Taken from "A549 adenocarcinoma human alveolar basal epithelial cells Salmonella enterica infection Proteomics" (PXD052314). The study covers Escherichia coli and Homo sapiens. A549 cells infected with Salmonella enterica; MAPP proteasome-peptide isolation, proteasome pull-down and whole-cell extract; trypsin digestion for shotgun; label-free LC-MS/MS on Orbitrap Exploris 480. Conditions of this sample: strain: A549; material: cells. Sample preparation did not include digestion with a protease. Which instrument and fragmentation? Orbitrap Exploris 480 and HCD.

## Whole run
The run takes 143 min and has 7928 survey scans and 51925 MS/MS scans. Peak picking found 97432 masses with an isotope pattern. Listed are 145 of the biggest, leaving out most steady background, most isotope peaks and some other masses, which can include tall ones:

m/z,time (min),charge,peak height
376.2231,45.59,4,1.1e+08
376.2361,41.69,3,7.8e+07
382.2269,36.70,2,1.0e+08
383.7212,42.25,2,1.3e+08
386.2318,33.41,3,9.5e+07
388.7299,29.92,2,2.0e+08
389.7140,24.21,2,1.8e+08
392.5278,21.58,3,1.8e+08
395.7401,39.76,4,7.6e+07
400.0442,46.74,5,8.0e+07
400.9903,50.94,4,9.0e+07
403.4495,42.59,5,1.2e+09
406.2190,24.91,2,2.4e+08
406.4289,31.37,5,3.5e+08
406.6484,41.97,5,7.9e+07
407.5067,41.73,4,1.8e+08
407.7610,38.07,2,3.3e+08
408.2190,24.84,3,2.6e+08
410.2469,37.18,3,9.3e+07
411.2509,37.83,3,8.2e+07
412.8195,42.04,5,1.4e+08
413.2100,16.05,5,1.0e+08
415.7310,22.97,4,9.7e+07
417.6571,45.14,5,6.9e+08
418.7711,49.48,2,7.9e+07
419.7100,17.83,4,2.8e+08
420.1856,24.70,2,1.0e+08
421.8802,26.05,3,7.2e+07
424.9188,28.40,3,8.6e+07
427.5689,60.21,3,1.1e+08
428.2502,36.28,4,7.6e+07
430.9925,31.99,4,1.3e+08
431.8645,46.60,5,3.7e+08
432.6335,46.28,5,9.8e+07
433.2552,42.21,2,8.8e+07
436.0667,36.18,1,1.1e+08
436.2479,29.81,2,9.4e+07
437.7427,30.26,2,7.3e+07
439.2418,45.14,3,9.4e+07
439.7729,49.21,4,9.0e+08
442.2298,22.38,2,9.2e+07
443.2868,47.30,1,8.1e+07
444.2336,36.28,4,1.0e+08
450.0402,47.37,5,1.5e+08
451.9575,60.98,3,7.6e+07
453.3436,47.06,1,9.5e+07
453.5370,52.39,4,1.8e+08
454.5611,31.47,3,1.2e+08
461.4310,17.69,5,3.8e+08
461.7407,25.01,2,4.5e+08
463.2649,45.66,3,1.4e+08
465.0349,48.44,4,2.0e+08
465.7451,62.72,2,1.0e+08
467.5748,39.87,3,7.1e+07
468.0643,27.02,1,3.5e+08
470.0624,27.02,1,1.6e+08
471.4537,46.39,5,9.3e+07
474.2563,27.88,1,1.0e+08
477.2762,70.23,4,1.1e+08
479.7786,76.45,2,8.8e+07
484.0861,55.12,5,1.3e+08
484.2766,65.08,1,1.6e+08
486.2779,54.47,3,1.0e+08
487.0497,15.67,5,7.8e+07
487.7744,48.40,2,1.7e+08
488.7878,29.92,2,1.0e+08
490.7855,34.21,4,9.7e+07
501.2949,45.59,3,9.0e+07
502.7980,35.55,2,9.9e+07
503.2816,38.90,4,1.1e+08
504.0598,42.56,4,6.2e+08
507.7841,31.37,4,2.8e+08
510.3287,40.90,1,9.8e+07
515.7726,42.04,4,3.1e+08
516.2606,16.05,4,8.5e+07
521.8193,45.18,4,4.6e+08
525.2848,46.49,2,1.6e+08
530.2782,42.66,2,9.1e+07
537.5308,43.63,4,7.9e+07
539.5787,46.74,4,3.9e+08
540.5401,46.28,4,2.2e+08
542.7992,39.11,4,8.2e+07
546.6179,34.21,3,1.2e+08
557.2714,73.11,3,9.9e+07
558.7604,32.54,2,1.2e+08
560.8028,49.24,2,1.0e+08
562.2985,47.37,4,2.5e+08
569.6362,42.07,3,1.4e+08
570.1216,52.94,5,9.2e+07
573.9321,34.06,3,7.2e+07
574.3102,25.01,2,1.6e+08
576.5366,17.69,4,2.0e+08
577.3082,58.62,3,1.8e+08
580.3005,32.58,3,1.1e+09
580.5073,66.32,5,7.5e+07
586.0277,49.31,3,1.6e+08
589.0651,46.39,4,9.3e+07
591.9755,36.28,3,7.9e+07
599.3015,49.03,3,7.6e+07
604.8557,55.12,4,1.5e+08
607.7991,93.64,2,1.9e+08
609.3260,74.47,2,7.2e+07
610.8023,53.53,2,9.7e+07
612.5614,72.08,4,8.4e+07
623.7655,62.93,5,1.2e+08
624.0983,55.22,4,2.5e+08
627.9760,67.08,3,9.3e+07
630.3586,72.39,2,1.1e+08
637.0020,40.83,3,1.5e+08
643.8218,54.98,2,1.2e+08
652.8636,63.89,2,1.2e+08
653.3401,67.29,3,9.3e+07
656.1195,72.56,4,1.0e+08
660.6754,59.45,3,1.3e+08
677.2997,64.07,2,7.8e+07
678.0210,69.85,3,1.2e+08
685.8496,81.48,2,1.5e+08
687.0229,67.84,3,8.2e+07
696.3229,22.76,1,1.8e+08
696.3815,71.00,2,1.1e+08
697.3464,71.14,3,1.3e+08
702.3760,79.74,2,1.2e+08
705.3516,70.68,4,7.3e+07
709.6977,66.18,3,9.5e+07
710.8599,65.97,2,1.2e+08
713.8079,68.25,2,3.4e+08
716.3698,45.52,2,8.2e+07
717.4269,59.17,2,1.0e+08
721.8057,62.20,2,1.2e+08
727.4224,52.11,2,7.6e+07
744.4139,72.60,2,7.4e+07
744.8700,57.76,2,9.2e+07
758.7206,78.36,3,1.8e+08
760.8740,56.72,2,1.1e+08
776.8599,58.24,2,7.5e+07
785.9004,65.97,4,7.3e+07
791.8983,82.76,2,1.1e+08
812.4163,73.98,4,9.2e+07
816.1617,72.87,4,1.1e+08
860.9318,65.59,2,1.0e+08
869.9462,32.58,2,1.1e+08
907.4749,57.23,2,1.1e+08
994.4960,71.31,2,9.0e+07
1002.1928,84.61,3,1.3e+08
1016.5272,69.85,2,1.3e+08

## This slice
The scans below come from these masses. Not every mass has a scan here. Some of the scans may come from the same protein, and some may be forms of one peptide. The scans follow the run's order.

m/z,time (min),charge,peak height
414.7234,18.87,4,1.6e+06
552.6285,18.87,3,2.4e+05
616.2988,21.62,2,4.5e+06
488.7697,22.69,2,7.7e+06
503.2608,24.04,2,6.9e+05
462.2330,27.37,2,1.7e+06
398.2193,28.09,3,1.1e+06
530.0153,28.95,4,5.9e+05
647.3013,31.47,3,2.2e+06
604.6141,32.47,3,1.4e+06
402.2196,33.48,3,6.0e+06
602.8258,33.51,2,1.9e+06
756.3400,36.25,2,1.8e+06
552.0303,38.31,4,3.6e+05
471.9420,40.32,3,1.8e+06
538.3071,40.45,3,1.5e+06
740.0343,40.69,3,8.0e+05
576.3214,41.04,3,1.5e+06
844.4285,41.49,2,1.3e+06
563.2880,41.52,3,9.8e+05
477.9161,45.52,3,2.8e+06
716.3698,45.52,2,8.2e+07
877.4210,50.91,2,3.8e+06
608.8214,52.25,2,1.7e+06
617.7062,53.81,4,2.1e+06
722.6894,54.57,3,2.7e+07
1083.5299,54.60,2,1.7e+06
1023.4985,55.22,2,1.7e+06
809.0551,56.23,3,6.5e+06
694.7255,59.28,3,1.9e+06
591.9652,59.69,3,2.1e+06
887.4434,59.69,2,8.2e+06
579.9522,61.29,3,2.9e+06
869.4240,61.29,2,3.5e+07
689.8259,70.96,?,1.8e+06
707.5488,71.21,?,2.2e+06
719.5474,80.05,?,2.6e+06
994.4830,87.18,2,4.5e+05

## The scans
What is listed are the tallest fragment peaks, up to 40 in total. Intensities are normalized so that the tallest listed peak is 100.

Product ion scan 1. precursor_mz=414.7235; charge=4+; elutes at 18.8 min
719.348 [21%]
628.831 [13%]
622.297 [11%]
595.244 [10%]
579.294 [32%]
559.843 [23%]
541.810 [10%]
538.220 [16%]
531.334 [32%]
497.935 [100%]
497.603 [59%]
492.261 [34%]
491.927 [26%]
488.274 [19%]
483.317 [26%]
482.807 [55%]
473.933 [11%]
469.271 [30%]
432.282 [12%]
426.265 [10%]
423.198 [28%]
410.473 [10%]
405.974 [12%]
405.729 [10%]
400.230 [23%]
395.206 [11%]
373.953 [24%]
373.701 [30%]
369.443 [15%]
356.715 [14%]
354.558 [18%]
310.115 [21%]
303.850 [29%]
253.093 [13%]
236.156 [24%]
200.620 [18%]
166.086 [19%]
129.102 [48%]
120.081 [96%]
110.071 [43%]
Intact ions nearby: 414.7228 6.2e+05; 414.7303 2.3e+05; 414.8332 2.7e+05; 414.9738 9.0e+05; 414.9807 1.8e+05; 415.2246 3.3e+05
Assignment: RKDVGRPQPGRENF (0.90)
Protein: Transgelin-2 (TAGLN2, P37802)
Peak identities:
b13³⁺ isotope: 497.935
F immonium: 120.081
b13³⁺: 497.603
y10²⁺: 579.294
b8²⁺: 469.271
b3: 400.230
y6: 719.348
y1: 166.086
b3²⁺: 200.620
b6²⁺: 356.715
y11²⁺: 628.831
y5: 622.297

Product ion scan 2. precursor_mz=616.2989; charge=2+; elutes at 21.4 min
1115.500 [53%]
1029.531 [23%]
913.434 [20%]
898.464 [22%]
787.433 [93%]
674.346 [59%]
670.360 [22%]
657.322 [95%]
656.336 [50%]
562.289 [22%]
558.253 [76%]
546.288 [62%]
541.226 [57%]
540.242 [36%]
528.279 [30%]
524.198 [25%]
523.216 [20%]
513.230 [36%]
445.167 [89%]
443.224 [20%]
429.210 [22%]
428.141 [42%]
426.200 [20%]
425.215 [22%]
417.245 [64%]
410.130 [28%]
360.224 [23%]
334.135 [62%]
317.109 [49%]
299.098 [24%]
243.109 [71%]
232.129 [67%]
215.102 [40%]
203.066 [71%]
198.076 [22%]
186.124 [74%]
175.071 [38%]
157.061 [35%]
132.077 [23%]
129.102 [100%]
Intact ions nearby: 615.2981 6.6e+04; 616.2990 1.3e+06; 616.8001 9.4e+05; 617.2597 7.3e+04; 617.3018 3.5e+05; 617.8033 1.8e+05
Assignment: SDNQLQEGKNV (0.99)
Protein: Transgelin-2 (TAGLN2, P37802)
Peak identities:
y6-NH3: 657.322
y7: 787.433
b4: 445.167
b5: 558.253
internal GK: 186.124
internal NQ: 243.109
b2: 203.066
y2: 232.129
y4: 417.245
y5: 546.288
y6: 674.346
b5-NH3: 541.226
y6-H2O: 656.336
b3: 317.109
b4-NH3: 428.141
y2-NH3: 215.102
a2: 175.071
b5-H2O: 540.242
y5-H2O: 528.279
b3-H2O: 299.098
y3: 360.224
y9: 1029.531
y8-NH3: 898.464
internal EGKN: 429.210
internal QEGK: 443.224

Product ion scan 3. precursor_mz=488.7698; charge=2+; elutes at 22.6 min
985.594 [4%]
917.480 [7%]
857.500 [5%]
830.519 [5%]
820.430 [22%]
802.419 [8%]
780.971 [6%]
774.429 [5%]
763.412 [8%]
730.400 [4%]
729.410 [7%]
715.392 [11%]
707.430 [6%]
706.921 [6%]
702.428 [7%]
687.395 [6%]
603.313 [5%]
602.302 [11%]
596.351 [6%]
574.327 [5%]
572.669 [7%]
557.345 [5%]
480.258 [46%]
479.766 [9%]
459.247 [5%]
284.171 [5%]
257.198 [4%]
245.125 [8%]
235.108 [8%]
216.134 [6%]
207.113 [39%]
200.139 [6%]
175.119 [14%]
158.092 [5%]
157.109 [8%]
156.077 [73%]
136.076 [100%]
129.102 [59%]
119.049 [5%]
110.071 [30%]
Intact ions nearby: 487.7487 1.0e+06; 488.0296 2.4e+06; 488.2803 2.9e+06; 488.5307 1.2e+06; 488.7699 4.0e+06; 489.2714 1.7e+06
Assignment: RGPAYGLSR (0.99)
Protein: Transgelin-2 (TAGLN2, P37802)
Peak identities:
Y immonium: 136.076
p-NH3²⁺: 480.258
internal AY-CO: 207.113
y8: 820.430
y1: 175.119
b6: 602.302
b7: 715.392
p-H2O²⁺: 479.766
y7: 763.412
y1-H2O: 157.109
internal AY: 235.108
b8: 802.419
y2-NH3: 245.125
a7: 687.395
a8: 774.429
y1-NH3: 158.092

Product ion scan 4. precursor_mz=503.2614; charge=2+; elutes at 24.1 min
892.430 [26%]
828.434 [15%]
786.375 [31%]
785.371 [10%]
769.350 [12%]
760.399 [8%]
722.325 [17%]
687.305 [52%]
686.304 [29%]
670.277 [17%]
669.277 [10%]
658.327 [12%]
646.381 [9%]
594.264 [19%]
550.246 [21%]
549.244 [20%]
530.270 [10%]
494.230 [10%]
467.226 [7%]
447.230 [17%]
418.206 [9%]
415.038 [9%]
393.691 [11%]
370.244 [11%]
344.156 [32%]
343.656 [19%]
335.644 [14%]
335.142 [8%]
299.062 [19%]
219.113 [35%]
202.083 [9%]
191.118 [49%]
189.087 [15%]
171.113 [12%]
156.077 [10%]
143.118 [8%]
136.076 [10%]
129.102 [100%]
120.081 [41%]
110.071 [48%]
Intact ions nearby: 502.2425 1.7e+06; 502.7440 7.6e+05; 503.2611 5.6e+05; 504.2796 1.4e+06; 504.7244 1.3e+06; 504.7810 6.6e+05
Assignment: IGLQM[Oxidation]GTNR (0.90)
Protein: Transgelin-2 (TAGLN2, P37802)
Peak identities:
y8: 892.430
y5: 594.264
y6: 722.325
y4: 447.230
y8-CH4SO: 828.434
y6-CH4SO: 658.327
b2: 171.113
y5-CH4SO: 530.270
y7²⁺: 418.206
a2: 143.118

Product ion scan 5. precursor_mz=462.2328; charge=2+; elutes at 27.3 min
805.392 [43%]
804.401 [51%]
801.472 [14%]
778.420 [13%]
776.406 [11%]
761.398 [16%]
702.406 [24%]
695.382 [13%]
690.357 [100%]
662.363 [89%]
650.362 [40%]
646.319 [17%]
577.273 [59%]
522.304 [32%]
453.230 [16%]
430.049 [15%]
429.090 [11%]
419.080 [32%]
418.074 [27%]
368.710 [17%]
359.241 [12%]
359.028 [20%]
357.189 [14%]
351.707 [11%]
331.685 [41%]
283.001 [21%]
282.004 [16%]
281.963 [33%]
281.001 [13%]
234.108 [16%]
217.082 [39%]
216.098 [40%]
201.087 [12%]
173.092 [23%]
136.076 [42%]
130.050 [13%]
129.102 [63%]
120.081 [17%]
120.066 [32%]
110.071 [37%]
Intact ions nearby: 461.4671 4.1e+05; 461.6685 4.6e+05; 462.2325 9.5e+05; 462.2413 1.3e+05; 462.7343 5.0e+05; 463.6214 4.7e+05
Assignment: AERYGINT (0.99)
Protein: Transgelin-2 (TAGLN2, P37802)
Peak identities:
b6: 690.357
a6: 662.363
b5: 577.273
b7: 804.401
Y immonium: 136.076
y2-H2O: 216.098
y2-NH3: 217.082
y1: 120.066
a2: 173.092
p-H2O²⁺: 453.230
y2: 234.108
b3: 357.189
b2: 201.087
a7: 776.406

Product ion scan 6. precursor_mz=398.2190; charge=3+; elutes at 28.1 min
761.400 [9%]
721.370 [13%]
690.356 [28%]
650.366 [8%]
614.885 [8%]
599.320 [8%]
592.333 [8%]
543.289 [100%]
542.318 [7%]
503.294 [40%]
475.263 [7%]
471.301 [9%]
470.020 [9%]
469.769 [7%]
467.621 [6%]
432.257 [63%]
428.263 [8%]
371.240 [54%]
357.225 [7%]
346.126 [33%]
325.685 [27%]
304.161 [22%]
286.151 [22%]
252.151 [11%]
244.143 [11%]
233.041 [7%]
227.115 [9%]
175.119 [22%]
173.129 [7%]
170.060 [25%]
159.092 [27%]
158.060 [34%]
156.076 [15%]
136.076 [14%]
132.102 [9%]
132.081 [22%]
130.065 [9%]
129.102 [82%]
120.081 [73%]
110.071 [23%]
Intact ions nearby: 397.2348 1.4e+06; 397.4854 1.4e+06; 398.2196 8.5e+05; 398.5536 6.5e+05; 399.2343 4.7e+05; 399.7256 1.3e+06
Assignment: SRLADFAKER (0.99)
Protein: Adenylosuccinate lyase (ADSL, P30566)
Peak identities:
b5: 543.289
F immonium: 120.081
y3: 432.257
y4: 503.294
b6: 690.356
y5²⁺: 325.685
y1: 175.119
y2-H2O: 286.151
y2: 304.161
b2: 244.143
y4²⁺: 252.151
b2-NH3: 227.115
b7: 761.400
b4: 428.263
y5: 650.366
y8²⁺: 475.263
b3: 357.225

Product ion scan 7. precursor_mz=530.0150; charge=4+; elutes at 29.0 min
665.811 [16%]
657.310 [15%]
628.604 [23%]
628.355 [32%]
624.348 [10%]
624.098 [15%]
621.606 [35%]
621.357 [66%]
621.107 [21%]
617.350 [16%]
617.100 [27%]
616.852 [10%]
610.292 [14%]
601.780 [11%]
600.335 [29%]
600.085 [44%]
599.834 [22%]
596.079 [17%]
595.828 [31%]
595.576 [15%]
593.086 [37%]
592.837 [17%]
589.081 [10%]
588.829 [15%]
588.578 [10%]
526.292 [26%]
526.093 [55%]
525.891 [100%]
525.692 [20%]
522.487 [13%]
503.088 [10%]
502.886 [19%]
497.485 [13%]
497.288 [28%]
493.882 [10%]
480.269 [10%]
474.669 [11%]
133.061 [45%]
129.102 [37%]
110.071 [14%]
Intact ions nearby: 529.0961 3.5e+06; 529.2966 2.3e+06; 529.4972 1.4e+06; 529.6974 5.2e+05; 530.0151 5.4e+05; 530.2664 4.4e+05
Assignment: KENPRNFSDNQLQEGKNV (0.60)
Protein: Transgelin-2 (TAGLN2, P37802), if the peptide is right
Peak identities:
b11²⁺: 665.811
y6-NH3: 657.310
b10²⁺: 601.780

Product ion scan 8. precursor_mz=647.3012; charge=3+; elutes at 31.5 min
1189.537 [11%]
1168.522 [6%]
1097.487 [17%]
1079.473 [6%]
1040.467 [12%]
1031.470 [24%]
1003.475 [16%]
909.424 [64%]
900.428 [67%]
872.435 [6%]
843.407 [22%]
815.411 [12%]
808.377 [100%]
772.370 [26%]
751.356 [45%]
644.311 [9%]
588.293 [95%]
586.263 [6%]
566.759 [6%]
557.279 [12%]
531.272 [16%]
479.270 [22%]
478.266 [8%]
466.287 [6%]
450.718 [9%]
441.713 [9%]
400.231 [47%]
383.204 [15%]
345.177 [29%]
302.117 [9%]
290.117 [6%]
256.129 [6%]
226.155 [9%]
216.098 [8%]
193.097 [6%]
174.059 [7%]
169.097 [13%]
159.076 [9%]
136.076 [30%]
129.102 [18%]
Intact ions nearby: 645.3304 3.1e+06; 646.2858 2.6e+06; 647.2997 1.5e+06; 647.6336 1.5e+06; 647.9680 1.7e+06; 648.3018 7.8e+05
Assignment: GTNRGASQAGMTGYGMPRQ (0.99)
Protein: Transgelin-2 (TAGLN2, P37802)
Peak identities:
y7: 808.377
y5: 588.293
b10: 900.428
y8: 909.424
y3: 400.231
y6: 751.356
Y immonium: 136.076
b8: 772.370
b11: 1031.470
b9: 843.407
y10: 1097.487
a11: 1003.475
y4: 531.272
y3-NH3: 383.204
b6: 557.279
a9: 815.411
y9: 1040.467
b13: 1189.537
b2: 159.076
b7: 644.311
b10-H2O²⁺: 441.713
b10²⁺: 450.718
internal TN: 216.098
y10-H2O: 1079.473
a10: 872.435
b12²⁺: 566.759
b13-H2O²⁺: 586.263
y11: 1168.522
internal GMT: 290.117

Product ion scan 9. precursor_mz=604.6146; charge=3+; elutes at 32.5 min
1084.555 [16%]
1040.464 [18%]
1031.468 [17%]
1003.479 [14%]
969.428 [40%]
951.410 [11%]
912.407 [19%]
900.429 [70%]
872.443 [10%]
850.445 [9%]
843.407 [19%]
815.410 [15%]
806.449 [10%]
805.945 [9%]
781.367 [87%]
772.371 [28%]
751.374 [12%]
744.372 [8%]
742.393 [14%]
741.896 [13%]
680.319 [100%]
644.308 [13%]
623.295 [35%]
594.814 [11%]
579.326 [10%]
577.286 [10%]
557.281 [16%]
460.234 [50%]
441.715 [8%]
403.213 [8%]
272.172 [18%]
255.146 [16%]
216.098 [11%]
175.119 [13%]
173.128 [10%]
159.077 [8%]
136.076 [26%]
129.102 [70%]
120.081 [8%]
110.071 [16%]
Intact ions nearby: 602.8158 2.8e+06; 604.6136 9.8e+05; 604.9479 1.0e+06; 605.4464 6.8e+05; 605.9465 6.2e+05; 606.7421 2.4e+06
Relative to scan 8, this peptide measures about 128.06 Da lighter. Recurring here: that scan's b2, b6, b7, b8, b9, b10 and b11. Moved by the same mass: that scan's y3 to 272.172 (y2 here), y4 to 403.213 (y3 here), y5 to 460.234 (y4 here), y6 to 623.295 (y5 here), y7 to 680.319 (y6 here).
Assignment: GTNRGASQAGMTGYGMPR (0.99)
Protein: Transgelin-2 (TAGLN2, P37802)
Peak identities:
y6: 680.319
y7: 781.367
b10: 900.429
y4: 460.234
y9: 969.428
y5: 623.295
b8: 772.371
Y immonium: 136.076
y8: 912.407
b9: 843.407
y10: 1040.464
y2: 272.172
b11: 1031.468
y2-NH3: 255.146
b6: 557.281
a9: 815.410
a11: 1003.479
b7: 644.308
y1: 175.119
internal TN: 216.098
y9-H2O: 951.410
y3: 403.213
b2: 159.077
b10-H2O²⁺: 441.715
a8: 744.372

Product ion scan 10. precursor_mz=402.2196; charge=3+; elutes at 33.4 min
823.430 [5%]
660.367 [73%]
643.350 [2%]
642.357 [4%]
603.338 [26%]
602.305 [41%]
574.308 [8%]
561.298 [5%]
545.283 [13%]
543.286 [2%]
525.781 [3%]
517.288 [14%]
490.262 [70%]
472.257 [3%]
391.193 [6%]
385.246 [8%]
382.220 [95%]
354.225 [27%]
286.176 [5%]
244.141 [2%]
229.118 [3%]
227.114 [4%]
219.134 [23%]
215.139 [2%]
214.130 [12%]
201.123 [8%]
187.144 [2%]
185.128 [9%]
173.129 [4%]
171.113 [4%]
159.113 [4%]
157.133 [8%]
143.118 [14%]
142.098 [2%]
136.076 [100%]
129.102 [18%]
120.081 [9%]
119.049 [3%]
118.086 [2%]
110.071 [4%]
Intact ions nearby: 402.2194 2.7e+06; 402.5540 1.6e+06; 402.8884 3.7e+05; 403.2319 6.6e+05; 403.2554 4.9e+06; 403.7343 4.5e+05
Assignment: RGPAYGLSREV (0.99)
Protein: Transgelin-2 (TAGLN2, P37802)
Peak identities:
Y immonium: 136.076
b4: 382.220
y6: 660.367
y4: 490.262
b6: 602.305
a4: 354.225
internal GL-CO: 143.118
a5: 517.288
b5: 545.283
b2: 214.130
a6: 574.308
internal LS: 201.123
y7: 823.430
y6-H2O: 642.357
internal GL: 171.113
internal LS-CO: 173.129
y2-H2O: 229.118
y1: 118.086
internal SR: 244.141

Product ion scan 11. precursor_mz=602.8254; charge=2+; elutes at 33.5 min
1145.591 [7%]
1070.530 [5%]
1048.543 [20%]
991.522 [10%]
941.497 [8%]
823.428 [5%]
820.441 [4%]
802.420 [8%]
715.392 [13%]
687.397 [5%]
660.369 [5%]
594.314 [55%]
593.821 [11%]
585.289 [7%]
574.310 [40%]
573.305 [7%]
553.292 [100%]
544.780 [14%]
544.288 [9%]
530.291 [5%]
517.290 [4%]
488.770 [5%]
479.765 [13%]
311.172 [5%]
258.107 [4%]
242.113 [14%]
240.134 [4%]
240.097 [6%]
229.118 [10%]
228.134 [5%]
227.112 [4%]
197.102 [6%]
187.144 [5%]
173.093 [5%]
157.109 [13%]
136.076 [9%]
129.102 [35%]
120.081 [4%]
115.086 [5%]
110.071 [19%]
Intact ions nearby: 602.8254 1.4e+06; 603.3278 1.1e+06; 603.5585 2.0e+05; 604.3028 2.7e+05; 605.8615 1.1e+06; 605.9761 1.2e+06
Relative to scan 3, the neutral mass is about 228.11 Da heavier. The peaks in common include scan 3's b7 and b8. Moved by the same mass: that scan's y7 to 991.522 (y9 here), y8 to 1048.543 (y10 here).
Assignment: RGPAYGLSREV (0.99)
Protein: Transgelin-2 (TAGLN2, P37802)
Peak identities:
p-NH3²⁺: 594.314
y10: 1048.543
b9²⁺: 479.765
b7: 715.392
p-H2O²⁺: 593.821
y2-H2O: 229.118
y9: 991.522
Y immonium: 136.076
b10²⁺: 544.288
b8: 802.420
b9-NH3: 941.497
b2-NH3: 197.102
a7: 687.397
b10-NH3: 1070.530
y7: 823.428
y6: 660.369

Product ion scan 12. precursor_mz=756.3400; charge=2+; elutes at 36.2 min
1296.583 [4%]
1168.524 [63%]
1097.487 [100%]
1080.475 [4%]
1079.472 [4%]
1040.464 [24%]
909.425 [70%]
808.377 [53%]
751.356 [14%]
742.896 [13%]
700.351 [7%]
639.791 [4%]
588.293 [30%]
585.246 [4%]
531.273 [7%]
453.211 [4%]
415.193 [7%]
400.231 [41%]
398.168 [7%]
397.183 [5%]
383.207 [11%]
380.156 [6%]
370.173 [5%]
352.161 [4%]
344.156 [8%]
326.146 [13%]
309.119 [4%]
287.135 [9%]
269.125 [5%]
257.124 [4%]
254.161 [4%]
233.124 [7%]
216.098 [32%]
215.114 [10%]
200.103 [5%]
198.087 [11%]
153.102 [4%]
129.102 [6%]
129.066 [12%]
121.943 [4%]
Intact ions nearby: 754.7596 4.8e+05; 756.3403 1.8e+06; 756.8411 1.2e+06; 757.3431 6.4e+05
Compared with scan 8, this peptide measures about 428.22 Da lighter. Recurring here: scan 8's y4, y5, y6, y7, y8, y9, y10 and y11. Shifted by that mass: scan 8's b6 to 129.066 (b2 here), b7 to 216.098 (b3 here), b8 to 344.156 (b4 here), b9 to 415.193 (b5 here).
Assignment: GASQAGMTGYGMPRQ (0.99)
Protein: Transgelin-2 (TAGLN2, P37802) (or a close relative)
Peak identities:
y10: 1097.487
y8: 909.425
y11: 1168.524
y7: 808.377
y3: 400.231
b3: 216.098
y5: 588.293
y9: 1040.464
y6: 751.356
b4-H2O: 326.146
b2: 129.066
b3-H2O: 198.087
y3-NH3: 383.207
internal ASQ: 287.135
b4: 344.156
b5: 415.193
b5-NH3: 398.168
y4: 531.273
internal ASQ-H2O: 269.125
internal QA: 200.103
b5-H2O: 397.183
b7-H2O: 585.246
y12-H2O²⁺: 639.791
y10-H2O isotope: 1080.475
y12: 1296.583
y10-H2O: 1079.472
internal QAG: 257.124
internal PR: 254.161

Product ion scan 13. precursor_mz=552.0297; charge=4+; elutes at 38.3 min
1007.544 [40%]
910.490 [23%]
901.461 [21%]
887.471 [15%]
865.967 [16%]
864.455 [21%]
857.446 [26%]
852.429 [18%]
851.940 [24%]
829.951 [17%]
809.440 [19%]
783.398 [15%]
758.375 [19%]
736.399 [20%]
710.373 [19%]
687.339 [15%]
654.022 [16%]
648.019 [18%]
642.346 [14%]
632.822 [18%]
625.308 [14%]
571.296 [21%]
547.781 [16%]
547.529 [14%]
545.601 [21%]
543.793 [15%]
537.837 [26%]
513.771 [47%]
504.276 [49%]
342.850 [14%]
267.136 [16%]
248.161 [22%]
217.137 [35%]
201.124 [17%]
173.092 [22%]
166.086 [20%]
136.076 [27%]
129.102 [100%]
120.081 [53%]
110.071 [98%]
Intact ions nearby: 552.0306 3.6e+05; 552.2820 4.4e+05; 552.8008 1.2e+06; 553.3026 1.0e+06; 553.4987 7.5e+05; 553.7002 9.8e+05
Assignment: AEEEKRLRHDVMAHVHTF (0.90)
Protein: Adenylosuccinate lyase (ADSL, P30566)
Peak identities:
H immonium: 110.071
F immonium: 120.081
a2: 173.092
b15²⁺: 901.461
y1: 166.086
b10²⁺: 632.822
p-NH3⁴⁺: 547.781
y2: 267.136
b13²⁺: 783.398
p-H2O⁴⁺: 547.529
Likely also present: PPTVYEAVTK/2 at m/z 552.80, with y2 248.161, b6 687.339, y6 710.373, b7 758.375, y7 809.440, b8 857.446, y8 910.490, y9 1007.544

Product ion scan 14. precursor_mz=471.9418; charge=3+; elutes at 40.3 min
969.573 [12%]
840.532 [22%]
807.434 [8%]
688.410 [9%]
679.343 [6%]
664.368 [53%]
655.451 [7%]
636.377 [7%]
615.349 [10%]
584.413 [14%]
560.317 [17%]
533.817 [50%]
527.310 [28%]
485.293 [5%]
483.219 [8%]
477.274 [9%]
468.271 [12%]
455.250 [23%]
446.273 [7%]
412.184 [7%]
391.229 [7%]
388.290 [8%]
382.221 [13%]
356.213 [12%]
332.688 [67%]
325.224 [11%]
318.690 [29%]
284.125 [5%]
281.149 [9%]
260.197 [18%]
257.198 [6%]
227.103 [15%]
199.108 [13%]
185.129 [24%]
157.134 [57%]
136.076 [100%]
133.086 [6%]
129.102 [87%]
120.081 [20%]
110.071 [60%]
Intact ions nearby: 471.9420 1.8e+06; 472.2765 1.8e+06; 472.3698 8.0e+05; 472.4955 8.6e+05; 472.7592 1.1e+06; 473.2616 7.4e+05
Assignment: ALYPEGQAPVKKI (0.99)
Protein: Transgelin-2 (TAGLN2, P37802)
Peak identities:
Y immonium: 136.076
a2: 157.134
y10²⁺: 533.817
b2: 185.129
y8: 840.532
y2: 260.197
y5: 584.413
y9: 969.573
y10³⁺: 356.213
internal PVK: 325.224
y11²⁺: 615.349
internal PEGQA: 483.219
y3: 388.290
y6: 655.451
internal PEGQ: 412.184
y9²⁺: 485.293
internal PEG: 284.125

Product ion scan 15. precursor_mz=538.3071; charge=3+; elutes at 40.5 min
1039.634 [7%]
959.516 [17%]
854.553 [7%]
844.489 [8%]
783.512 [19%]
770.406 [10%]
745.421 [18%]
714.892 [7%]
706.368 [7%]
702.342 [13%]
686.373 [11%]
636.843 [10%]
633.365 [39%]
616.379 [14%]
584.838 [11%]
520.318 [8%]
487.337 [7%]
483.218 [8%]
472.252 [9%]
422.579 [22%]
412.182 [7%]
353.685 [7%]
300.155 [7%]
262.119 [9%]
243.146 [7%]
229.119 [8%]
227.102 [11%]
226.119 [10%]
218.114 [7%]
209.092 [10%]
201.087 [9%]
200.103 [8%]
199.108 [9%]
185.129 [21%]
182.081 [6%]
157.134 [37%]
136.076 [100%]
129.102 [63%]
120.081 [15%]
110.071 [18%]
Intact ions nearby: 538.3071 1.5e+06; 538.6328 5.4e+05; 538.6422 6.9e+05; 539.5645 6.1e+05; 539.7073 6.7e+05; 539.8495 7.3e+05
Compared with scan 14, this peptide measures about 199.10 Da heavier. The peaks in common include scan 14's b2. Shifted by that mass, divided by the ion's charge: that scan's y5 to 783.512 (y7 here), y6 to 854.553 (y8 here), y8 to 1039.634 (y10 here), y9²⁺ to 584.838 (y11²⁺ here), y10²⁺ to 633.365 (y12²⁺ here).
Assignment: ALYPEGQAPVKKIQA (0.99)
Protein: Transgelin-2 (TAGLN2, P37802)
Peak identities:
Y immonium: 136.076
y12²⁺: 633.365
a2: 157.134
y12³⁺: 422.579
b2: 185.129
y7: 783.512
internal PE: 227.102
y11²⁺: 584.838
internal PE-H2O: 209.092
y2-NH3: 201.087
internal PE-CO: 199.108
y2-H2O: 200.103
internal PEGQA: 483.218
y10²⁺: 520.318
y13²⁺: 714.892
y10: 1039.634
y8: 854.553
internal PEGQ: 412.182
y2: 218.114

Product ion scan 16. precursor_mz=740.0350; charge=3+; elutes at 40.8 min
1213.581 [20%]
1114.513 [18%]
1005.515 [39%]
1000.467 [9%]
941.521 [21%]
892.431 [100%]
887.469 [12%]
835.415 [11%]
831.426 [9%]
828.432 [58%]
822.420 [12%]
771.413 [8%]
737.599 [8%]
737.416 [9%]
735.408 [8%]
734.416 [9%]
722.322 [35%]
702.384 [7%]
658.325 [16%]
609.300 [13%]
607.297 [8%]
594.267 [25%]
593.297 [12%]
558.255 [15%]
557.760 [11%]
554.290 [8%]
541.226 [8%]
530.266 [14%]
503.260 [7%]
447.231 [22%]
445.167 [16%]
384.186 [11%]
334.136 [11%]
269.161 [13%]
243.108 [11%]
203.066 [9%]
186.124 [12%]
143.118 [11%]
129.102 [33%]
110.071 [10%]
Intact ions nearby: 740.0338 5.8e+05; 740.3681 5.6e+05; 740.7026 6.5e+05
Compared with scan 4, the neutral mass is about 1212.57 Da heavier. Shared peaks include scan 4's y4, y5, y6 and y8.
Assignment: SDNQLQEGKNVIGLQM[Oxidation]GTNR (0.99)
Protein: Transgelin-2 (TAGLN2, P37802)
Peak identities:
y8: 892.431
y8-CH4SO: 828.432
y9: 1005.515
y6: 722.322
y5: 594.267
y4: 447.231
y9-CH4SO: 941.521
b11: 1213.581
b10: 1114.513
b4: 445.167
y6-CH4SO: 658.325
b5: 558.255
y5-CH4SO: 530.266
y15-NH3²⁺: 822.420
internal GK: 186.124
y16²⁺: 887.469
b10²⁺: 557.760
y7: 835.415
internal NQ: 243.108
b2: 203.066
b9: 1000.467
b11²⁺: 607.297
y7-CH4SO: 771.413
b5-NH3: 541.226
y9²⁺: 503.260

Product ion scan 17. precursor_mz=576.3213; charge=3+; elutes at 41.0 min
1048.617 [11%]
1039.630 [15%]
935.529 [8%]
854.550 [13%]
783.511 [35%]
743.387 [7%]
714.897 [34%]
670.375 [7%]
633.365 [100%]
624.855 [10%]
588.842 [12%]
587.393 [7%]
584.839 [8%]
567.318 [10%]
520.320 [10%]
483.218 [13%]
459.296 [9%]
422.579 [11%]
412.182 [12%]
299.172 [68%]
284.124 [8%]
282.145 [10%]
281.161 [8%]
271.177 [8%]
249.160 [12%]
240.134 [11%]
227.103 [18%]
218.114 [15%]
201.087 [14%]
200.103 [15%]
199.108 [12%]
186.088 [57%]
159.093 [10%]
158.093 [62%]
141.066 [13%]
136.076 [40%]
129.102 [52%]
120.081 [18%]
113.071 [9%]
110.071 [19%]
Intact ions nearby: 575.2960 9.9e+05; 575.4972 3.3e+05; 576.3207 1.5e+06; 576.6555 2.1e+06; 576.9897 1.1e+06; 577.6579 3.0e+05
Relative to scan 15, this peptide measures about 114.04 Da heavier. Recurring here: that scan's y2, y7, y8, y10, y10²⁺, y11²⁺, y12²⁺ and y13²⁺. Shifted by that mass: that scan's b2 to 299.172 (b3 here).
Assignment: NALYPEGQAPVKKIQA (0.99)
Protein: Transgelin-2 (TAGLN2, P37802)
Peak identities:
y12²⁺: 633.365
b3: 299.172
a2: 158.093
b2: 186.088
Y immonium: 136.076
y7: 783.511
y13²⁺: 714.897
internal PE: 227.103
y2-H2O: 200.103
y2: 218.114
y10: 1039.630
y2-NH3: 201.087
y8: 854.550
internal PEGQA: 483.218
internal PEGQ: 412.182
internal PE-CO: 199.108
b3-NH3: 282.145
y10²⁺: 520.320
y12-NH3²⁺: 624.855
y4: 459.296
y11²⁺: 584.839
internal PEG: 284.124
a3: 271.177
b3-H2O: 281.161
y5: 587.393

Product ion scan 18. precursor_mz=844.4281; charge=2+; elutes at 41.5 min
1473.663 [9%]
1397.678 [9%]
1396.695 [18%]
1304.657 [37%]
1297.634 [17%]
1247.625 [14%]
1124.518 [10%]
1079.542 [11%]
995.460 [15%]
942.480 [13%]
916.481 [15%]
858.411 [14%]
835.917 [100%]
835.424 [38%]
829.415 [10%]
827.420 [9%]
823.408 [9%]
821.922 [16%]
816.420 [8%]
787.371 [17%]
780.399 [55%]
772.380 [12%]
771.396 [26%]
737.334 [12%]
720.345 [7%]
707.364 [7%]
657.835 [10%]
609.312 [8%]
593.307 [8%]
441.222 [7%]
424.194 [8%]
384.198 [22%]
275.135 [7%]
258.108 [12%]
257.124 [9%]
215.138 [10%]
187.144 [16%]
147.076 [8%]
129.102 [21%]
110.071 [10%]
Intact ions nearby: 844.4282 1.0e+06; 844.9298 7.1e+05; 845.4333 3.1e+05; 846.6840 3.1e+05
Assignment: [Acetyl]-ANRGPAYGLSREVQQ (0.99)
Protein: Transgelin-2 (TAGLN2, P37802)
Peak identities:
p-NH3²⁺: 835.917
p-H2O²⁺: 835.424
y12: 1304.657
b14²⁺: 771.396
b3: 384.198
b13-NH3: 1396.695
b12-NH3: 1297.634
y8: 916.481
y11: 1247.625
b9: 942.480
b7: 772.380
y2-NH3: 258.108
y9: 1079.542
b12²⁺: 657.835
y2-H2O: 257.124
y1: 147.076
b4-NH3: 424.194
b11²⁺: 593.307
b6: 609.312
b13²⁺: 707.364
y2: 275.135
b4: 441.222

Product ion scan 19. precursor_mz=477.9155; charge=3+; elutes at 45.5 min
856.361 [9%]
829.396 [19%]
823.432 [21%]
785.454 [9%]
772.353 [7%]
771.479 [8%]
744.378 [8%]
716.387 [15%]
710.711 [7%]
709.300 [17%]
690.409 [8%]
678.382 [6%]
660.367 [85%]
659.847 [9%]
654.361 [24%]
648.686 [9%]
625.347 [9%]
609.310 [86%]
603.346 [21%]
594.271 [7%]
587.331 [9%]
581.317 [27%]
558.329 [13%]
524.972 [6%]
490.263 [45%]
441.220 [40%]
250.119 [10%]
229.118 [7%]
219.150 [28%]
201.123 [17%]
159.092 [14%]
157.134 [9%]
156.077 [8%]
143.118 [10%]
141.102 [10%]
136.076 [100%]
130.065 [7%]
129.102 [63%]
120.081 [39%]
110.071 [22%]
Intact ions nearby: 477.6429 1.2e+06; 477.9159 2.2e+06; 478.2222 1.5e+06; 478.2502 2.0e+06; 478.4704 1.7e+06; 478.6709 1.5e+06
Against scan 18, the neutral mass is about 256.12 Da lighter. Shared peaks include that scan's b4 and b6. Moved by the same mass: scan 18's y8 to 660.367 (y6 here), y9 to 823.432 (y7 here).
Assignment: [Acetyl]-ANRGPAYGLSREV (0.99)
Protein: Transgelin-2 (TAGLN2, P37802)
Peak identities:
Y immonium: 136.076
b6: 609.310
y6: 660.367
y4: 490.263
b4: 441.220
a6: 581.317
y5: 603.346
y7: 823.432
b8: 829.396
internal LS: 201.123
y12²⁺: 659.847
y2-H2O: 229.118

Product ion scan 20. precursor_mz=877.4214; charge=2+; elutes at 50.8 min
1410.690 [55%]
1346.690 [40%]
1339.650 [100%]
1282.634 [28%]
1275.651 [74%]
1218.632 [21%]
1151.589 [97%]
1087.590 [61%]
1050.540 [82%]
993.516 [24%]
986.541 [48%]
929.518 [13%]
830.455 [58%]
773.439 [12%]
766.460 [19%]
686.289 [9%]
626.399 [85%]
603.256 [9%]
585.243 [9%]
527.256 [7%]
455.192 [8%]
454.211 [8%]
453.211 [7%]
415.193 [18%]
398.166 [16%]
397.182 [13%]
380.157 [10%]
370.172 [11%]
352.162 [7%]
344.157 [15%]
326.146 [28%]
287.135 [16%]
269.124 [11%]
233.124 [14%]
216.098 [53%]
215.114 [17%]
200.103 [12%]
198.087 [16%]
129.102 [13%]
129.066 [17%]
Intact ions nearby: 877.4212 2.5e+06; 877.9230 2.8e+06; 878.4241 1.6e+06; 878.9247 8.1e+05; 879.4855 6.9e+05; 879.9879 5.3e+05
Compared with scan 12, the neutral mass is about 242.16 Da heavier. Shared peaks include that scan's b2, b3, b4 and b5. Shifted by that mass: scan 12's y4 to 773.439 (y6 here), y5 to 830.455 (y7 here), y6 to 993.516 (y8 here), y7 to 1050.540 (y9 here), y8 to 1151.589 (y10 here).
Assignment: GASQAGMTGYGM[Oxidation]PRQIL (0.99)
Protein: Transgelin-2 (TAGLN2, P37802)
Peak identities:
y12: 1339.650
y10: 1151.589
y5: 626.399
y9: 1050.540
y12-CH4SO: 1275.651
y10-CH4SO: 1087.590
y7: 830.455
y13: 1410.690
b3: 216.098
y9-CH4SO: 986.541
y13-CH4SO: 1346.690
b4-H2O: 326.146
y11: 1282.634
y8: 993.516
y11-CH4SO: 1218.632
y7-CH4SO: 766.460
b5: 415.193
b2: 129.066
b3-H2O: 198.087
internal ASQ: 287.135
b5-NH3: 398.166
b4: 344.157
b5-H2O: 397.182
y8-CH4SO: 929.518
internal QA: 200.103
y6: 773.439
internal ASQ-H2O: 269.124
b7-H2O: 585.243
b8-H2O: 686.289
b7: 603.256
b6-NH3: 455.192

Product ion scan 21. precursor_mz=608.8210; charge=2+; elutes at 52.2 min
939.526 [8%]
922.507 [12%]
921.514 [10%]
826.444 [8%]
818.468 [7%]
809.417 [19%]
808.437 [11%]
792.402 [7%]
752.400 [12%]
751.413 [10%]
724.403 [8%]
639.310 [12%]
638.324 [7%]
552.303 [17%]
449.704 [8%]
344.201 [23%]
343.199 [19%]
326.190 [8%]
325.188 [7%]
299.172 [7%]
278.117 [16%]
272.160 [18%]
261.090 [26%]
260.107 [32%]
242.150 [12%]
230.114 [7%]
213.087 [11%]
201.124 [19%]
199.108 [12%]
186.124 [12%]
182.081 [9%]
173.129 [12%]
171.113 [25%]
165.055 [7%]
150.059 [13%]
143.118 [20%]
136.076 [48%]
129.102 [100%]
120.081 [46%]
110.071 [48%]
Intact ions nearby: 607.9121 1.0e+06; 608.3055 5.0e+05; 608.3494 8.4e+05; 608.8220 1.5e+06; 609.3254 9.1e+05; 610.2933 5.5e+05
Assignment: QEGKNVIGLQM (0.90)
Protein: Transgelin-2 (TAGLN2, P37802)
Peak identities:
y2-H2O: 260.107
y2-NH3: 261.090
b8-NH3: 809.417
y2: 278.117
y1: 150.059
b9-NH3: 922.507
b7-NH3: 752.400
b6-NH3: 639.310
b8-H2O: 808.437
b7-H2O: 751.413
b9-H2O: 921.514
b9: 939.526
b8: 826.444
internal GLQ: 299.172
b6-H2O: 638.324
a2: 230.114

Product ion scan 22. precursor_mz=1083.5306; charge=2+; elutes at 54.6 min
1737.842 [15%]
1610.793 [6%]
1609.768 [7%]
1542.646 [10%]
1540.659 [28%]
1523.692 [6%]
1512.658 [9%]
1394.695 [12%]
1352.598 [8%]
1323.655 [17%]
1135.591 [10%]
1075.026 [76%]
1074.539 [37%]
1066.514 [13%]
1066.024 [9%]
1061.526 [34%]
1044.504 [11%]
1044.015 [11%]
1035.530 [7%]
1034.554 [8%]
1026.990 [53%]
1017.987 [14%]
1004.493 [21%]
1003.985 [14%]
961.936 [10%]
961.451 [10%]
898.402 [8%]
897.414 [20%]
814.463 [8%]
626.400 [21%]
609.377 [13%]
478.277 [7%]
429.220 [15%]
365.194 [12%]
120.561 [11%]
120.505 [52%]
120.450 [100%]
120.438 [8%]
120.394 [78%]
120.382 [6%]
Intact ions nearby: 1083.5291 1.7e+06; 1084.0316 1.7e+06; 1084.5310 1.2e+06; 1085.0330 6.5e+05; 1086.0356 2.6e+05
Relative to scan 8, the neutral mass is about 226.16 Da heavier. Moved by the same mass: scan 8's y3 to 626.400 (y5 here), y5 to 814.463 (y7 here), y7 to 1034.554 (y9 here), y8 to 1135.591 (y10 here), y10 to 1323.655 (y12 here).
Assignment: GTNRGASQAGMTGYGMPRQIL (0.99)
Protein: Transgelin-2 (TAGLN2, P37802)
Peak identities:
p-NH3²⁺: 1075.026
p-H2O²⁺: 1074.539
b16: 1540.659
y19²⁺: 1004.493
y5: 626.400
b18²⁺: 897.414
y12: 1323.655
y17: 1737.842
b4: 429.220
b20²⁺: 1017.987
y5-NH3: 609.377
y13: 1394.695
y10: 1135.591
b19²⁺: 961.451
y9: 1034.554
y7: 814.463
b14: 1352.598
y15: 1609.768

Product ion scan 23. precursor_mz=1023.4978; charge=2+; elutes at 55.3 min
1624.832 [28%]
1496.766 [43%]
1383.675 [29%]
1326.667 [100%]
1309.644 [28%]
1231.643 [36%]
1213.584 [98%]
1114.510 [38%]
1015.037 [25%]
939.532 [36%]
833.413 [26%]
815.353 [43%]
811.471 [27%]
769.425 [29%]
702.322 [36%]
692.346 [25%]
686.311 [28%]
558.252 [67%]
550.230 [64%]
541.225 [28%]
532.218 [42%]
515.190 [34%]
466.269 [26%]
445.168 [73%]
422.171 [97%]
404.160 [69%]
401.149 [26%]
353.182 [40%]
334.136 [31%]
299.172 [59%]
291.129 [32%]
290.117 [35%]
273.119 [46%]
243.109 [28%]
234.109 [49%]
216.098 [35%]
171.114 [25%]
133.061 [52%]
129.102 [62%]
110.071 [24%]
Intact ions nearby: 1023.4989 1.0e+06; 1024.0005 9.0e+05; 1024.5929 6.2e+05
Relative to scan 2, the neutral mass is about 814.40 Da heavier. Recurring here: scan 2's b4 and b5. Shifted by that mass: scan 2's y4 to 1231.643 (y12 here).
Assignment: SDNQLQEGKNVIGLQMGTN (0.99)
Protein: Transgelin-2 (TAGLN2, P37802)
Peak identities:
b12: 1326.667
b11: 1213.584
y4: 422.171
b4: 445.168
y4-H2O: 404.160
b5: 558.252
y5: 550.230
internal GLQ: 299.172
y1: 133.061
y2: 234.109
y3-H2O: 273.119
b7: 815.353
b14: 1496.766
y5-H2O: 532.218
b10: 1114.510
y12: 1231.643
y7-H2O: 702.322
y2-H2O: 216.098
internal MGT: 290.117
y3: 291.129
b13: 1383.675
b5-NH3: 541.225
b6: 686.311
b12-NH3: 1309.644
internal NQ: 243.109
b15: 1624.832
y8: 833.413
b13²⁺: 692.346
internal IG: 171.114

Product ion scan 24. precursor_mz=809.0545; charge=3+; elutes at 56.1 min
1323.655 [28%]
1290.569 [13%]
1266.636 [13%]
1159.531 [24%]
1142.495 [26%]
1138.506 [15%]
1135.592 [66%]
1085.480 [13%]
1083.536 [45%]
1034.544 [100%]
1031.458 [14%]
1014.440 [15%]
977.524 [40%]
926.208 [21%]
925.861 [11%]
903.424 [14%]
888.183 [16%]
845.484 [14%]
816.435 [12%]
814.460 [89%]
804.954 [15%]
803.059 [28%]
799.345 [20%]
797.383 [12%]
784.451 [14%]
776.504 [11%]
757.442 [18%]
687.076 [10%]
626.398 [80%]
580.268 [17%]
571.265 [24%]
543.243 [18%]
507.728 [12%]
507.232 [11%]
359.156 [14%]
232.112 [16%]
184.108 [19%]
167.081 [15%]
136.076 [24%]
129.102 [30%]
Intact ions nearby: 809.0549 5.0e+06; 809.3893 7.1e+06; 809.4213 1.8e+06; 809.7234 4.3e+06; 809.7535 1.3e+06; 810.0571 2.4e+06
Relative to scan 22, the neutral mass is about 259.10 Da heavier. Recurring here: that scan's y5, y7, y9, y10 and y12.
Assignment: QMGTNRGASQAGMTGYGMPRQIL (0.99)
Protein: Transgelin-2 (TAGLN2, P37802)
Peak identities:
y9: 1034.544
y7: 814.460
y5: 626.398
y10: 1135.592
y21²⁺: 1083.536
y8: 977.524
p-H2O³⁺: 803.059
y12: 1323.655
b12-NH3: 1142.495
Y immonium: 136.076
b12: 1159.531
b12-H2O²⁺: 571.265
b8-NH3: 799.345
b11-NH3²⁺: 543.243
y6: 757.442
b12²⁺: 580.268
a2: 232.112
b10-NH3: 1014.440
b13: 1290.569
b11-NH3: 1085.480
y11: 1266.636
b10-NH3²⁺: 507.728
b10-H2O²⁺: 507.232

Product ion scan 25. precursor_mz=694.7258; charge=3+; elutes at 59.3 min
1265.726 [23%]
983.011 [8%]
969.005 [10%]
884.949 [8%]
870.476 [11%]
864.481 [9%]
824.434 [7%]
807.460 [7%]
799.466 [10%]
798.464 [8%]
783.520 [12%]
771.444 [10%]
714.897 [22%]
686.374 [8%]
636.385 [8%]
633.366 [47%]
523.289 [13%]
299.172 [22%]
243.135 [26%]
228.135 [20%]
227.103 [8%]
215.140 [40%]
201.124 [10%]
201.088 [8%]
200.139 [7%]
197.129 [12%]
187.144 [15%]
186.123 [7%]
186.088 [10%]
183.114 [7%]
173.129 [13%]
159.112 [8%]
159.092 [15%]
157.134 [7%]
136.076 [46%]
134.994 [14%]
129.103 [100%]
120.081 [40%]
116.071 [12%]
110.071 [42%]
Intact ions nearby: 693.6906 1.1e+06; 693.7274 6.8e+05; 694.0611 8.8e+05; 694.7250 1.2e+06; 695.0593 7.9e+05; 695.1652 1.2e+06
Assignment: ELINALYPEGQAPVKKIQA (0.90)
Protein: Transgelin-2 (TAGLN2, P37802)
Peak identities:
y12²⁺: 633.366
Y immonium: 136.076
a2: 215.140
b2: 243.135
y12: 1265.726
internal INA: 299.172
y13²⁺: 714.897
b5-H2O: 523.289
y14²⁺: 771.444
y2-NH3: 201.088

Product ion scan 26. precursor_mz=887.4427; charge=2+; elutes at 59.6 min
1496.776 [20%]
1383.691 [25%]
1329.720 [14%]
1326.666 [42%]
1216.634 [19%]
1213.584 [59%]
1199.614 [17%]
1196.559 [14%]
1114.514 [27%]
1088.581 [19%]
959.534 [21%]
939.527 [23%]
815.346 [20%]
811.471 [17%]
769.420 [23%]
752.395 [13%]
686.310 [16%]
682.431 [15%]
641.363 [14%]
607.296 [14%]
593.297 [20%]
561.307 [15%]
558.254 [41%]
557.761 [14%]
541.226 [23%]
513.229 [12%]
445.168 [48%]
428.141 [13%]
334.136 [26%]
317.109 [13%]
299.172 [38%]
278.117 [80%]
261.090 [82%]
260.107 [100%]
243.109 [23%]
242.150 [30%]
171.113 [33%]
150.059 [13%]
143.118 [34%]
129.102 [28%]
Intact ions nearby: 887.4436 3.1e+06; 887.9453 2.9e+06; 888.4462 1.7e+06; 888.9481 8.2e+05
Against scan 23, the neutral mass is about 272.11 Da lighter. The peaks in common include that scan's b5, b6, b7, b10, b11, b12, b13 and b14. Moved by the same mass: scan 23's y4 to 150.059 (y1 here), y5 to 278.117 (y2 here), y8 to 561.307 (y5 here), y12 to 959.534 (y9 here).
Assignment: SDNQLQEGKNVIGLQM (0.99)
Protein: Transgelin-2 (TAGLN2, P37802)
Peak identities:
y2-H2O: 260.107
y2-NH3: 261.090
y2: 278.117
b11: 1213.584
b4: 445.168
b12: 1326.666
b5: 558.254
internal GLQ: 299.172
internal IG-CO: 143.118
internal IG: 171.113
internal QL: 242.150
b10: 1114.514
b13: 1383.691
internal NQ: 243.109
b5-NH3: 541.226
y9: 959.534
b14: 1496.776
b7: 815.346
y11: 1216.634
y10: 1088.581
y11-NH3: 1199.614
b6: 686.310
y5: 561.307
b11²⁺: 607.296
y12: 1329.720
b10²⁺: 557.761
b11-NH3: 1196.559
b3: 317.109
y1: 150.059
b4-NH3: 428.141

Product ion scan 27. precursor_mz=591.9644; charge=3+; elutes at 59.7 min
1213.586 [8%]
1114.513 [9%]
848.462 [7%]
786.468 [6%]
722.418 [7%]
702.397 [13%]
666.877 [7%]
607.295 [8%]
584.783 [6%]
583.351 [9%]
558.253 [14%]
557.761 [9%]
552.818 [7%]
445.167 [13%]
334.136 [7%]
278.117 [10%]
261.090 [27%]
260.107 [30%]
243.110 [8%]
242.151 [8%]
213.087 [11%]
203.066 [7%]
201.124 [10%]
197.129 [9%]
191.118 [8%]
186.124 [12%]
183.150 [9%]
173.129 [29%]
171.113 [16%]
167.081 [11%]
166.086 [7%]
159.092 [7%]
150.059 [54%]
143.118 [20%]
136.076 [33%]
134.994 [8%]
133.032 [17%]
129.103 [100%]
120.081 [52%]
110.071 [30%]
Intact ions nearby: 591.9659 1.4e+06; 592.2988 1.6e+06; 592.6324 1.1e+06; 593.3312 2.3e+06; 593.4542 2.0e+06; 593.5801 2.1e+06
Same neutral mass as scan 26, at another charge and at about the same time. The peaks in common include that scan's b4, b5, b10, b10²⁺, b11, b11²⁺, y1 and y2.
Assignment: SDNQLQEGKNVIGLQM (0.90)
Protein: Transgelin-2 (TAGLN2, P37802)
Peak identities:
y1: 150.059
y2-H2O: 260.107
y2-NH3: 261.090
b5: 558.253
b4: 445.167
y2: 278.117
b10: 1114.513
b10²⁺: 557.761
b11: 1213.586
b11²⁺: 607.295
b2: 203.066

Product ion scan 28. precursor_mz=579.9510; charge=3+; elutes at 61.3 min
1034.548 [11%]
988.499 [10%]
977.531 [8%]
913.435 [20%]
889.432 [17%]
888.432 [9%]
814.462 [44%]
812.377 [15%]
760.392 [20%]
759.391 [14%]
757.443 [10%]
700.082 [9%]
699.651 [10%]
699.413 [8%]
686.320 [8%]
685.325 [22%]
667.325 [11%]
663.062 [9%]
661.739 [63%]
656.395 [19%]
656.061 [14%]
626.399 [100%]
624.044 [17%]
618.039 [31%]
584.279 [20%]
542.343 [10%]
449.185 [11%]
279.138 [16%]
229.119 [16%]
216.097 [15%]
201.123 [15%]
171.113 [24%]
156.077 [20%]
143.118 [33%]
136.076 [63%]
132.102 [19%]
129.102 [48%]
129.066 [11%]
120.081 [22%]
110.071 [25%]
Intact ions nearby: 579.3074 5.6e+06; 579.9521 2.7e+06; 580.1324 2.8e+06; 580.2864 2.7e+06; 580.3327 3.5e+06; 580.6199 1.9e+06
Relative to scan 20, this peptide measures about 16.00 Da lighter. Shared peaks include scan 20's b2, b3 and y5. Moved by the same mass: scan 20's y6 to 757.443, y7 to 814.462, y8 to 977.531, y9 to 1034.548.
Assignment: GASQAGMTGYGMPRQIL (0.99)
Protein: Transgelin-2 (TAGLN2, P37802)
Peak identities:
y5: 626.399
Y immonium: 136.076
y7: 814.462
y1: 132.102
b3: 216.097
internal YGMP: 449.185
b2: 129.066
y9: 1034.548
y6: 757.443
y8: 977.531

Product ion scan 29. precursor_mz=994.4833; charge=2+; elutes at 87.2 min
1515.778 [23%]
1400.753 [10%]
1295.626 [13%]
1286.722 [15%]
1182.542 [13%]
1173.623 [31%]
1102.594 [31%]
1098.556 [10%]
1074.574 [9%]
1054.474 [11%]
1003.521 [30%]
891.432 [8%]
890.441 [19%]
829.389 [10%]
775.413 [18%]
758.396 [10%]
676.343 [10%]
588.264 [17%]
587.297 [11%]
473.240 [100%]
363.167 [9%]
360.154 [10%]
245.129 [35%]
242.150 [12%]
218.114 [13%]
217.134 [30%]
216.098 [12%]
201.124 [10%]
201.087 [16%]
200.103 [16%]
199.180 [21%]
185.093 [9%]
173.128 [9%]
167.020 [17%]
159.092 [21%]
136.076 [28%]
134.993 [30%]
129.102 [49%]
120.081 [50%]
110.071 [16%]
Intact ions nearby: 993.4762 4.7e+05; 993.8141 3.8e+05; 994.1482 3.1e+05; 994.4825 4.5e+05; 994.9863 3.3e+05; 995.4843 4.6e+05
Assignment: STMAFKQMEQISQFLQA (0.90)
Protein: Transgelin-2 (TAGLN2, P37802)
Peak identities:
F immonium: 120.081
y2-NH3: 201.087
y2-H2O: 200.103
y2: 218.114
b10: 1182.542
b11: 1295.626
b9: 1054.474
y6-NH3: 676.343
b14²⁺: 829.389
y15-H2O²⁺: 891.432

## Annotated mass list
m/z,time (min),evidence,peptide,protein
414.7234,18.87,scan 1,RKDVGRPQPGRENF,TAGLN2
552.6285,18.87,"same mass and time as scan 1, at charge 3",RKDVGRPQPGRENF,TAGLN2
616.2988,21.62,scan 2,SDNQLQEGKNV,TAGLN2
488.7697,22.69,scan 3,RGPAYGLSR,TAGLN2
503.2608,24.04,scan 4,IGLQM[Oxidation]GTNR,TAGLN2
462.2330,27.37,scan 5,AERYGINT,TAGLN2
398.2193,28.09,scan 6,SRLADFAKER,ADSL
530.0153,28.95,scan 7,KENPRNFSDNQLQEGKNV (uncertain),"TAGLN2, if the peptide is right"
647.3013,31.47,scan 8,GTNRGASQAGMTGYGMPRQ,TAGLN2
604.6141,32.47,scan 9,GTNRGASQAGMTGYGMPR,TAGLN2
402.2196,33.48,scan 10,RGPAYGLSREV,TAGLN2
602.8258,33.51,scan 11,RGPAYGLSREV,TAGLN2
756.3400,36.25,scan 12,GASQAGMTGYGMPRQ,TAGLN2 (or a close relative)
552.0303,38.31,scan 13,AEEEKRLRHDVMAHVHTF,ADSL
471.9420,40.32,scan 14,ALYPEGQAPVKKI,TAGLN2
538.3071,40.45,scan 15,ALYPEGQAPVKKIQA,TAGLN2
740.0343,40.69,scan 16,SDNQLQEGKNVIGLQM[Oxidation]GTNR,TAGLN2
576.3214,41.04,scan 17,NALYPEGQAPVKKIQA,TAGLN2
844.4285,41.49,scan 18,[Acetyl]-ANRGPAYGLSREVQQ,TAGLN2
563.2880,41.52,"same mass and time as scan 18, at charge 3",[Acetyl]-ANRGPAYGLSREVQQ,TAGLN2
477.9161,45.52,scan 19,[Acetyl]-ANRGPAYGLSREV,TAGLN2
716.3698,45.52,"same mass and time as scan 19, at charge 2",[Acetyl]-ANRGPAYGLSREV,TAGLN2
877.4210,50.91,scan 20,GASQAGMTGYGM[Oxidation]PRQIL,TAGLN2
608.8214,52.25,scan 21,QEGKNVIGLQM,TAGLN2
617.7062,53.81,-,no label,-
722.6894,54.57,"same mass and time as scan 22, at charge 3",GTNRGASQAGMTGYGMPRQIL,TAGLN2
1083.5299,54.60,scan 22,GTNRGASQAGMTGYGMPRQIL,TAGLN2
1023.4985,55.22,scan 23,SDNQLQEGKNVIGLQMGTN,TAGLN2
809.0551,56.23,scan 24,QMGTNRGASQAGMTGYGMPRQIL,TAGLN2
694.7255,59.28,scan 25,ELINALYPEGQAPVKKIQA,TAGLN2
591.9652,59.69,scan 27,SDNQLQEGKNVIGLQM,TAGLN2
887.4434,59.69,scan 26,SDNQLQEGKNVIGLQM,TAGLN2
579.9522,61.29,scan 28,GASQAGMTGYGMPRQIL,TAGLN2
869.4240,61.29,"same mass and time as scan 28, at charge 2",GASQAGMTGYGMPRQIL,TAGLN2
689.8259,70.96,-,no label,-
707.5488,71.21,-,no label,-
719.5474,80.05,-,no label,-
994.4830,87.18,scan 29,STMAFKQMEQISQFLQA,TAGLN2

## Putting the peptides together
- Scans 1, 2, 3, 4, 5, 8, 9, 10, 11, 12, 14, 15, 16, 17, 18, 19, 20, 21, 22, 23, 24, 25, 26, 27, 28 and 29: 23 peptides of Transgelin-2 (TAGLN2, P37802). These scans cover residues 2-16, 39-52, 64-107 and 163-199 of its 199 residues. 1 of the peptides could also come from a close relative. Scan 7 may belong here too.
- Scans 6 and 13: 2 peptides of Adenylosuccinate lyase (ADSL, P30566). These scans cover residues 78-95 and 140-149 of its 484 residues.